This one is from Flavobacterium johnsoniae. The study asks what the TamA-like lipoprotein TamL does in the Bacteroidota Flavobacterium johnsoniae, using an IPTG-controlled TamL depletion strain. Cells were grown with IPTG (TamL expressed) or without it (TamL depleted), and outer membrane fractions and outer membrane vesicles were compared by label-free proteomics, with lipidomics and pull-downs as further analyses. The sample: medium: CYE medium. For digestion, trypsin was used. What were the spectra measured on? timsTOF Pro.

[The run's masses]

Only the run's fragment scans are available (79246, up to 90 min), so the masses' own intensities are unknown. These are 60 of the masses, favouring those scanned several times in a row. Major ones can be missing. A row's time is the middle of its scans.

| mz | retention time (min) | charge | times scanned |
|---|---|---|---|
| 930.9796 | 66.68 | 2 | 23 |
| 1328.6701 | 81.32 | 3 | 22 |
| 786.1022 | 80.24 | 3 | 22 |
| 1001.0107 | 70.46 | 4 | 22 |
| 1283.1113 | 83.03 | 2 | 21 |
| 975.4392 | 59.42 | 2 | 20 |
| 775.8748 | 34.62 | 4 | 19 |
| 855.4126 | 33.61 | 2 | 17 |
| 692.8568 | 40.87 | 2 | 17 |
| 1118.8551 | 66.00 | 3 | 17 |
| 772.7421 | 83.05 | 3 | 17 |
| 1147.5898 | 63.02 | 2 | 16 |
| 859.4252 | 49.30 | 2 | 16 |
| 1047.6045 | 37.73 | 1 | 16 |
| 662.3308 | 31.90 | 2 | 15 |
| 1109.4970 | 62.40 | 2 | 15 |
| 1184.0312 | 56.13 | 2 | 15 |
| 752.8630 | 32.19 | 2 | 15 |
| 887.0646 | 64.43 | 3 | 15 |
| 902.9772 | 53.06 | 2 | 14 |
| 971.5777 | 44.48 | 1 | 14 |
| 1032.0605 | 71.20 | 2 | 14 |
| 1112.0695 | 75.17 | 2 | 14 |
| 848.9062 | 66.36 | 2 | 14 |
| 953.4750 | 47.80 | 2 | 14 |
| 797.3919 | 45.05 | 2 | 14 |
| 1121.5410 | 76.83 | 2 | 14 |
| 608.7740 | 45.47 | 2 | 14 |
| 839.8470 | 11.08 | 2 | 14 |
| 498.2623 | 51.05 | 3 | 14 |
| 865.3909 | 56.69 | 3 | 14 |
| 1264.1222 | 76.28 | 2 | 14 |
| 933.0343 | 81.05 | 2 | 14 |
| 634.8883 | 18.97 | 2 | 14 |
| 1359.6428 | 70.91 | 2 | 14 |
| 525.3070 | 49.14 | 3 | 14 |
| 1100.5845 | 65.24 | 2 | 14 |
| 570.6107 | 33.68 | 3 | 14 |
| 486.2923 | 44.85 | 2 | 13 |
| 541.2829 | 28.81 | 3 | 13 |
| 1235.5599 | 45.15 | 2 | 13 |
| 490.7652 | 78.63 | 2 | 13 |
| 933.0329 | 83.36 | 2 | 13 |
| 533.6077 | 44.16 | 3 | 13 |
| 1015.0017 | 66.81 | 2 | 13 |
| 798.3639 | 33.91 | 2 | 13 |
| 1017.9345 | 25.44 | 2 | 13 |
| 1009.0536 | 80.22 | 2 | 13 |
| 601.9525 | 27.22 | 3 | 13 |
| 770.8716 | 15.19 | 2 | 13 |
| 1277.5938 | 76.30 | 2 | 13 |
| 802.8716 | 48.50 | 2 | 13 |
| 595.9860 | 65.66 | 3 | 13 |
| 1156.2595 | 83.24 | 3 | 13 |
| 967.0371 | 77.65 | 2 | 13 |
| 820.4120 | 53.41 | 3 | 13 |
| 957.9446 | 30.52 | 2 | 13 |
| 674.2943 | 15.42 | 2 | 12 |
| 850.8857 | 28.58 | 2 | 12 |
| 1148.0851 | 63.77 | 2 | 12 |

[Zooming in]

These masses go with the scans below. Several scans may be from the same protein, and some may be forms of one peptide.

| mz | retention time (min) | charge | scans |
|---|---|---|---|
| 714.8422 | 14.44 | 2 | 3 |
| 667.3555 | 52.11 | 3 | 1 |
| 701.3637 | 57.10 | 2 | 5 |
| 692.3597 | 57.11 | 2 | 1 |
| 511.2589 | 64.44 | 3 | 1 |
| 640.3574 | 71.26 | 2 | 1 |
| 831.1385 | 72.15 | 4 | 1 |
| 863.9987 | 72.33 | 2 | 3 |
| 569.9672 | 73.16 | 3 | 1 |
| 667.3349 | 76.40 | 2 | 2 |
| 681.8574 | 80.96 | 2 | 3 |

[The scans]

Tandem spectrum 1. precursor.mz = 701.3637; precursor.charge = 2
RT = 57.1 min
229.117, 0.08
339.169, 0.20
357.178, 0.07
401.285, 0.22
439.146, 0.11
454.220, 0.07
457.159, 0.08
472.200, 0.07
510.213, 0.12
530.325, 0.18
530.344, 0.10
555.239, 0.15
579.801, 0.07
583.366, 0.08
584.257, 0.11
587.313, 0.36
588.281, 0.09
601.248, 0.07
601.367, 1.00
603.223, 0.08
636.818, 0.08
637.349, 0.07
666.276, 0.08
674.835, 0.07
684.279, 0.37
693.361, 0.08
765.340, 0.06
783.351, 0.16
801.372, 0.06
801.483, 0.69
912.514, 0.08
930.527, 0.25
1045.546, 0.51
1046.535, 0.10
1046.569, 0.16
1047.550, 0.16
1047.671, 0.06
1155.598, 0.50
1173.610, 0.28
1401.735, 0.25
Explained peaks: 401.285 [y3 +IIR], 530.325 [y4 +E], 601.367 [y5 +A], 801.483 [y7 +TV], 930.527 [y8 +E], 1045.546 [y9 +D], 1173.610 [y10 +Q], 587.313 [y10(2+)], 229.117 [b2 +EV], 357.178 [b3 +Q], 472.200 [b4 +D], 601.248 [b5 +E], 801.372 [b7 +TV], 583.366 [y5-H2O], 912.514 [y8-H2O], 1155.598 [y10-H2O], 339.169 [b3-H2O], 684.279 [b6-H2O], 783.351 [b7-H2O]
Suggested sequence: EVQDETVAEIIR - 0.99
From: Metallophosphoesterase (Fjoh_4929, A5FA43)

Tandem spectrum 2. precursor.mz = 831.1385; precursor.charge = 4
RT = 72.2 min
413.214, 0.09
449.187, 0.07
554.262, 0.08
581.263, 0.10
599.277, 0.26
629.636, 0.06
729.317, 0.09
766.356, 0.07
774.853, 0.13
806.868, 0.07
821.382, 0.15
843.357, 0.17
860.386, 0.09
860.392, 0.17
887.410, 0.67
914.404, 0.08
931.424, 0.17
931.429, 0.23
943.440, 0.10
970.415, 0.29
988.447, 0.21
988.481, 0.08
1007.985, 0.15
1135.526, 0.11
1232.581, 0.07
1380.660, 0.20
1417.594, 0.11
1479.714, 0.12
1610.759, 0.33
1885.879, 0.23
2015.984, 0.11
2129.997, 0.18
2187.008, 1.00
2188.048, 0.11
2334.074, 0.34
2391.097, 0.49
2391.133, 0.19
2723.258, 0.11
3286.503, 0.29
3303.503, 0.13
Explained peaks: 1380.660 [y12], 1479.714 [y13 +V], 1610.759 [y14 +M], 887.410 [y15(2+) +Y], 629.636 [y16(3+) +L], 1007.985 [y17(2+) +Q], 2129.997 [y18 +D], 2187.008 [y19 +G], 2334.074 [y20 +F], 2391.097 [y21 +G], 821.382 [y22(3+) +A], 2723.258 [y24 +FN], 413.214 [b4], 599.277 [b6 +GE], 860.392 [b8 +FN], 931.429 [b9 +A], 988.447 [b10 +G], 1135.526 [b11 +F], 581.263 [b6-H2O], 729.317 [b7-NH3], 843.357 [b8-NH3], 914.404 [b9-NH3], 1417.594 [b14-H2O]
Suggested sequence: QNGLGEFNAGFGDQLYMVEERPADNHLDGK - 0.90
From: Metallophosphoesterase (Fjoh_4929, A5FA43)

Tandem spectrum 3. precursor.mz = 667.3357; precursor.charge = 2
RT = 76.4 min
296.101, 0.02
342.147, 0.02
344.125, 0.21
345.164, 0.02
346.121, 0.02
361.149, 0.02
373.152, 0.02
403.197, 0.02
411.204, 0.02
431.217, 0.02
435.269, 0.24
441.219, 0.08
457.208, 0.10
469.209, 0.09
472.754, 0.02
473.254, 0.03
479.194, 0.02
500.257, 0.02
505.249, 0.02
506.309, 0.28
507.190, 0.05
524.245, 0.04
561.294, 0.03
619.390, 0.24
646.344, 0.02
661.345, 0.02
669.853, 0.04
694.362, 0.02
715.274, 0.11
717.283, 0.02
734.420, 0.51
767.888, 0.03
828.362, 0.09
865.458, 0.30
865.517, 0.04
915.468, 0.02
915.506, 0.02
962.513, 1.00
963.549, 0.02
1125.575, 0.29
Explained peaks: 435.269 [y3 +FLR], 506.309 [y4 +A], 619.390 [y5 +L], 734.420 [y6 +D], 865.458 [y7 +M], 962.513 [y8 +P], 1125.575 [y9 +Y], 469.209 [b4], 715.274 [b6 +MD], 828.362 [b7 +L], 472.754 [y8-H2O(2+)], 344.125 [internal PMD], 457.208 [internal PMDL], 507.190 [internal YPMD], 473.254 [y8-H2O(2+)+i]
Suggested sequence: (pyro)-EPYPMDLAFLR - 0.75
From: Metallophosphoesterase (Fjoh_4929, A5FA43), if the peptide is right

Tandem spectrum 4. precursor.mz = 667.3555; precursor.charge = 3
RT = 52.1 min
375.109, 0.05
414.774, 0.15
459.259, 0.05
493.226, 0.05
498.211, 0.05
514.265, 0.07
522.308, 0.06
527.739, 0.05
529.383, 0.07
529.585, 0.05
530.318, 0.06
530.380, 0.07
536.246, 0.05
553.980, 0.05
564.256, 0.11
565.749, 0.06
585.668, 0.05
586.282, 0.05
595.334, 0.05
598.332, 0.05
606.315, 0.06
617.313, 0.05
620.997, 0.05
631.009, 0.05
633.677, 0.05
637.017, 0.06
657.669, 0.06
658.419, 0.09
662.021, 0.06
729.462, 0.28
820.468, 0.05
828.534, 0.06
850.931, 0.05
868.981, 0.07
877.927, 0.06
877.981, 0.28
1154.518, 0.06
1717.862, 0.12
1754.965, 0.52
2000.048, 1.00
Explained peaks: 529.383 [y4], 658.419 [y5 +E], 729.462 [y6 +A], 828.534 [y7 +V], 414.774 [y7(2+)], 1754.965 [y15], 877.981 [y15(2+)], 536.246 [b9(2+)], 820.468 [y14-H2O(2+)], 868.981 [y15-H2O(2+)], 527.739 [b9-NH3(2+)], 1154.518 [b10-H2O], 2000.048 [precursor]
Suggested sequence: NMPKEVQDETVAEIIRK - 0.90
From: Metallophosphoesterase (Fjoh_4929, A5FA43)

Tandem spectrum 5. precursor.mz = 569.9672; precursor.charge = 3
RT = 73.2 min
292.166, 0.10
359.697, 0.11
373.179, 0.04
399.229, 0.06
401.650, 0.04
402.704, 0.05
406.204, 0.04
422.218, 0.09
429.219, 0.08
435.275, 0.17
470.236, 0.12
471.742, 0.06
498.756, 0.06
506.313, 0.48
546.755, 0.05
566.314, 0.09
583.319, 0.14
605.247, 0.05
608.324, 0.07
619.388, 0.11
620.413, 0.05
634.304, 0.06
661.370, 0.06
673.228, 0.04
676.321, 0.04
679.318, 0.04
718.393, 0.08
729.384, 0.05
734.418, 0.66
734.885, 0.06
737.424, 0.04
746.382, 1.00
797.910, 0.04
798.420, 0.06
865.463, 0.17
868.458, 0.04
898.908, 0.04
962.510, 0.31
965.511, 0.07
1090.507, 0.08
Explained peaks: 435.275 [y3 +FLR], 506.313 [y4 +A], 619.388 [y5 +L], 734.418 [y6 +D], 865.463 [y7 +M], 962.510 [y8 +P], 797.910 [y13(2+)], 583.319 [b5], 292.166 [b5(2+)], 746.382 [b6 +Y], 422.218 [b7(2+) +P], 718.393 [a6], 373.179 [internal SRE], 470.236 [internal SREP]
Suggested sequence: LSREPYPMDLAFLR - 0.99
From: Metallophosphoesterase (Fjoh_4929, A5FA43)

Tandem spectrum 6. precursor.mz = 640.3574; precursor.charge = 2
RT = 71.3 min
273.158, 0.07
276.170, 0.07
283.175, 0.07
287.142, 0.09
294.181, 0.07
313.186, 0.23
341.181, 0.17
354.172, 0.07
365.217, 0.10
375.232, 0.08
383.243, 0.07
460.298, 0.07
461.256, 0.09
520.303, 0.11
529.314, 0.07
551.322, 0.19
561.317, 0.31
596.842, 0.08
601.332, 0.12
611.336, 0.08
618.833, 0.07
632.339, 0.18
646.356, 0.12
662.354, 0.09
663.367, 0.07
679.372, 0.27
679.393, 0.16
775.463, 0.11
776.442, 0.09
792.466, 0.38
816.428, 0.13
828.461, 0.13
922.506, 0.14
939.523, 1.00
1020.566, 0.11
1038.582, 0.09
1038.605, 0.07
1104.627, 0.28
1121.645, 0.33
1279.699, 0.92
Explained peaks: 294.181 [y2 +FK], 365.217 [y3 +A], 551.322 [y5 +SV], 679.372 [y6 +Q], 792.466 [y7 +L], 939.523 [y8 +F], 1038.605 [y9 +V], 1121.645 [y10 +T(-h2o)], 561.317 [y10(2+)], 596.842 [y11(2+) +A], 341.181 [b4], 601.332 [b6 +FL], 816.428 [b8 +QS], 276.170 [y2-H2O], 662.354 [y6-NH3], 922.506 [y8-NH3], 461.256 [y8-H2O(2+)], 1104.627 [y10-NH3], 313.186 [a4], 1279.699 [precursor]
Suggested sequence: SAT(-h2o)VFLQSVAFK - 0.90
From: Metallophosphoesterase (Fjoh_4929, A5FA43)

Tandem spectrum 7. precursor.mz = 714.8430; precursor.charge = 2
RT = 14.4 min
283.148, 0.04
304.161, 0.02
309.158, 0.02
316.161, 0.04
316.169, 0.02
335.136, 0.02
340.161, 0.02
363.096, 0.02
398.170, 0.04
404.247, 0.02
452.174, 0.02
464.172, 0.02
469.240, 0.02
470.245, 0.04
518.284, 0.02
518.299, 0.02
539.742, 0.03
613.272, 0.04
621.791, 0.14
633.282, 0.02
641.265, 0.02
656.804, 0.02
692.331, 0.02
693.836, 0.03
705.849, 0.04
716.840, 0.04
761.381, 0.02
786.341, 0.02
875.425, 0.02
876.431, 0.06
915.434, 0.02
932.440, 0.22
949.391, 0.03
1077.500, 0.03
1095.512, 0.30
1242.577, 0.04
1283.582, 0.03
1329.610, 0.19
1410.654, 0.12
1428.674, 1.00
Explained peaks: 404.247 [y3 +KEK], 518.299 [y4 +N], 761.381 [y6 +EN], 875.425 [y7 +N], 932.440 [y8 +G], 1095.512 [y9 +Y], 1242.577 [y10 +F], 621.791 [y10(2+)], 1329.610 [y11 +S], 1077.500 [y9-H2O], 539.742 [y9-NH3(2+)], 613.272 [y10-NH3(2+)], 656.804 [y11-NH3(2+)], 316.169 [b3-H2O], 633.282 [b11-NH3(2+)], 705.849 [precursor-H2O(2+)], 1428.674 [precursor], 335.136 [internal YGN], 398.170 [internal SFY]
Suggested sequence: VSFYGNENNKEK - 0.99
From: Metallophosphoesterase (Fjoh_4929, A5FA43)

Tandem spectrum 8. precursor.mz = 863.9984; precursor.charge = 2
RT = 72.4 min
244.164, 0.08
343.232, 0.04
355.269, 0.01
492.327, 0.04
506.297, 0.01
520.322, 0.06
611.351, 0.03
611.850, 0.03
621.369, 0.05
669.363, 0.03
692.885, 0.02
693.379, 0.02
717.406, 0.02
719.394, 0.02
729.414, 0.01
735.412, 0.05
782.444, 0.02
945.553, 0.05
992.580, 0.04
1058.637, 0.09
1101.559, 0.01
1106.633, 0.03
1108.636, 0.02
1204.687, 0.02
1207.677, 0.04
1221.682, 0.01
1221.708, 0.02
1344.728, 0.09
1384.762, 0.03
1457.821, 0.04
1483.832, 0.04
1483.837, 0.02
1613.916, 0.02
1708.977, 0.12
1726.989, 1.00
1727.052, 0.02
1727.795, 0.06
Explained peaks: 244.164 [y2 +PK], 343.232 [y3 +V], 506.297 [y4 +Y], 669.363 [y5 +Y], 782.444 [y6 +L], 992.580 [y8 +PI], 1106.633 [y9 +N], 1207.677 [y10 +T], 1344.728 [y11 +H], 1457.821 [y12 +L], 729.414 [y12(2+)], 1613.916 [y14 +GV], 520.322 [b5], 621.369 [b6 +T], 735.412 [b7 +N], 945.553 [b9 +PI], 1058.637 [b10 +L], 1221.708 [b11 +Y], 611.351 [b11(2+)], 1384.762 [b12 +Y], 692.885 [b12(2+)], 1483.832 [b13 +V], 717.406 [b7-H2O], 1204.687 [b11-NH3], 492.327 [a5], 1726.989 [precursor], 611.850 [b11(2+)+i]
Suggested sequence: IGVLHTNPILYYVPK - 0.99
From: Metallophosphoesterase (Fjoh_4929, A5FA43)

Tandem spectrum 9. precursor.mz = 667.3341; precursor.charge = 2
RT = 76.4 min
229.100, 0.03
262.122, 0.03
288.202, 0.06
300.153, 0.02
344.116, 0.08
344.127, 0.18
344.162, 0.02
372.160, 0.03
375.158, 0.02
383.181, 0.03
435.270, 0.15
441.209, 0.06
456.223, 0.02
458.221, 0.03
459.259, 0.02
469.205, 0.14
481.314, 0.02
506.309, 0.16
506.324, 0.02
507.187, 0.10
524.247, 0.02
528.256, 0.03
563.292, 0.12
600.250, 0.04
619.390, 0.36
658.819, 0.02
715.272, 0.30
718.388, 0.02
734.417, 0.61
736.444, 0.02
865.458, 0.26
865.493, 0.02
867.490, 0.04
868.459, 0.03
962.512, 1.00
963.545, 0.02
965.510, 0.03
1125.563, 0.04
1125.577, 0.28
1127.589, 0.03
Compared with scan 5, the neutral mass is about 374.23 Da lighter. Shared peaks include scan 5's y3, y4, y5, y6, y7 and y8. Shifted by that mass: scan 5's b6 to 372.160 (b3 here).
Explained peaks: 288.202 [y2 +LR], 435.270 [y3 +F], 506.309 [y4 +A], 619.390 [y5 +L], 734.417 [y6 +D], 865.458 [y7 +M], 962.512 [y8 +P], 1125.577 [y9 +Y], 563.292 [y9(2+)], 372.160 [b3 +(pyro)-EPY], 469.205 [b4 +P], 600.250 [b5 +M], 715.272 [b6 +D], 344.162 [a3], 441.209 [a4], 658.819 [precursor-NH3(2+)], 229.100 [internal PM], 300.153 [internal DLA], 344.127 [internal PMD], 507.187 [internal YPMD]
Suggested sequence: (pyro)-EPYPMDLAFLR - 0.75
From: Metallophosphoesterase (Fjoh_4929, A5FA43), if the peptide is right

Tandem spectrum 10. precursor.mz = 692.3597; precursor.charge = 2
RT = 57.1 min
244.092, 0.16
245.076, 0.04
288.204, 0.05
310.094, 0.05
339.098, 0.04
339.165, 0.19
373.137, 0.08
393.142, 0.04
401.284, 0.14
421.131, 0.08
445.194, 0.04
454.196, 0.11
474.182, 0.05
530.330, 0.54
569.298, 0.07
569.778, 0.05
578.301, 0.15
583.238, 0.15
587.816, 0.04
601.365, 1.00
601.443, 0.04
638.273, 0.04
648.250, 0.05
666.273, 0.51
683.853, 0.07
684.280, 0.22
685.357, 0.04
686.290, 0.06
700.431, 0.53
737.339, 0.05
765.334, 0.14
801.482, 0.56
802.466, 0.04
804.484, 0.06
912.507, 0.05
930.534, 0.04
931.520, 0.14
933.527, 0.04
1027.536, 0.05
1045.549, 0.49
Against scan 1, this peptide measures about 18.01 Da lighter. The peaks in common include scan 1's y3, y4, y5, y7, y8 and y9. Shifted by that mass: scan 1's b3 to 339.165, b4 to 454.196, b5 to 583.238.
Explained peaks: 288.204 [y2 +IR], 401.284 [y3 +I], 530.330 [y4 +E], 601.365 [y5 +A], 700.431 [y6 +V], 801.482 [y7 +T], 930.534 [y8 +E], 1045.549 [y9 +D], 339.165 [b3 +(pyro)-EVQ], 454.196 [b4 +D], 583.238 [b5 +E], 684.280 [b6 +T], 912.507 [y8-H2O], 1027.536 [y9-H2O], 578.301 [y10-H2O(2+)], 666.273 [b6-H2O], 765.334 [b7-H2O], 683.853 [precursor-NH3(2+)], 244.092 [internal QD], 245.076 [internal DE], 373.137 [internal QDE], 445.194 [internal DETV], 474.182 [internal QDET]
Suggested sequence: (pyro)-EVQDETVAEIIR - 0.75
From: Metallophosphoesterase (Fjoh_4929, A5FA43), if the peptide is right

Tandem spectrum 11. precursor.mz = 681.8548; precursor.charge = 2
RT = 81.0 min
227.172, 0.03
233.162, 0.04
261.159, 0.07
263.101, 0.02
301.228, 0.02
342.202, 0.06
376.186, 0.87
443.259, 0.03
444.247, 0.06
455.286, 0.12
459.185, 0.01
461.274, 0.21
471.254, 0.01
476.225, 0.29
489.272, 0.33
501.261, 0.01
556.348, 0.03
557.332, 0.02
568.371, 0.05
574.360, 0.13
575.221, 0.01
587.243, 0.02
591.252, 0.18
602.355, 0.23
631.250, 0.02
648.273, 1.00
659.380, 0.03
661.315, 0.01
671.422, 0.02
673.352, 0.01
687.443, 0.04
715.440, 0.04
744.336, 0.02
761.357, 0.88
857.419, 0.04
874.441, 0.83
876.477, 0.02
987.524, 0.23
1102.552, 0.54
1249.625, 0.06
Explained peaks: 476.225 [y3 +WDR], 591.252 [y4 +D], 648.273 [y5 +G], 761.357 [y6 +I], 874.441 [y7 +L], 987.524 [y8 +I], 1102.552 [y9 +D], 1249.625 [y10 +F], 261.159 [b2 +LF], 376.186 [b3 +D], 489.272 [b4 +I], 602.355 [b5 +L], 715.440 [b6 +I], 631.250 [y5-NH3], 744.336 [y6-NH3], 857.419 [y7-NH3], 233.162 [a2], 461.274 [a4], 574.360 [a5], 687.443 [a6], 263.101 [internal FD], 342.202 [internal DIL], 455.286 [internal DILI]
Suggested sequence: LFDILIGDWDR - 0.99
From: Metallophosphoesterase (Fjoh_4929, A5FA43)

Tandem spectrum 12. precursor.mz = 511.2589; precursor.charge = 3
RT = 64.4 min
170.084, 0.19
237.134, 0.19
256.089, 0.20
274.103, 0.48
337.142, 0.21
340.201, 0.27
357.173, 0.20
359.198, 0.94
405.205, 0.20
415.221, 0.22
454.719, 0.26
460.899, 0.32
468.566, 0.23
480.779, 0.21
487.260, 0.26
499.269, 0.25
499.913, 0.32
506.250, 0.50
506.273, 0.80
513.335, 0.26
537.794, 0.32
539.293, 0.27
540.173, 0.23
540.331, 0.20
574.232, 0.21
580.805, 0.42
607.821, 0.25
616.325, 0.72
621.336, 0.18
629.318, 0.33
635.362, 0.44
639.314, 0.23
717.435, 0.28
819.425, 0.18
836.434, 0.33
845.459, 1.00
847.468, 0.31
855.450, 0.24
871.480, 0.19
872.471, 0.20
Explained peaks: 359.198 [y3 +PSR], 506.273 [y4 +F], 845.459 [y7 +PNK], 580.805 [y10(2+) +SDI], 616.325 [y11(2+) +A], 574.232 [b5], 607.821 [y11-NH3(2+)], 274.103 [internal ASD]
Suggested sequence: NWASDIPNKFPSR - 0.99
From: Metallophosphoesterase (Fjoh_4929, A5FA43)

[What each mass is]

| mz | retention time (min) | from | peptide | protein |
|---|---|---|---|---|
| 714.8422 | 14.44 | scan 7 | VSFYGNENNKEK | Metallophosphoesterase (A5FA43) |
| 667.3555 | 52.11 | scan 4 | NMPKEVQDETVAEIIRK | Metallophosphoesterase (A5FA43) |
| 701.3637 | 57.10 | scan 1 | EVQDETVAEIIR | Metallophosphoesterase (A5FA43) |
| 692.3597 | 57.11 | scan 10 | (pyro)-EVQDETVAEIIR (uncertain) | Metallophosphoesterase (A5FA43), if the peptide is right |
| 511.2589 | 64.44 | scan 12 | NWASDIPNKFPSR | Metallophosphoesterase (A5FA43) |
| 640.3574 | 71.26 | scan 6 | SAT(-h2o)VFLQSVAFK | Metallophosphoesterase (A5FA43) |
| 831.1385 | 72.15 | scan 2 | QNGLGEFNAGFGDQLYMVEERPADNHLDGK | Metallophosphoesterase (A5FA43) |
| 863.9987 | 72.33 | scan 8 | IGVLHTNPILYYVPK | Metallophosphoesterase (A5FA43) |
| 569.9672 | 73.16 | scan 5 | LSREPYPMDLAFLR | Metallophosphoesterase (A5FA43) |
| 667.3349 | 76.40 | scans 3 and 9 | (pyro)-EPYPMDLAFLR (uncertain) | Metallophosphoesterase (A5FA43), if the peptide is right |
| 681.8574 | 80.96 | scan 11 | LFDILIGDWDR | Metallophosphoesterase (A5FA43) |

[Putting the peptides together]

- Scans 1, 2, 4, 5, 6, 7, 8, 11 and 12: 9 peptides of Metallophosphoesterase (Fjoh_4929, A5FA43). These scans cover residues 368-379, 393-405, 484-495, 534-578, 614-624, 686-699 and 728-744 of its 1243 residues. Scans 3, 9 and 10 may belong here too.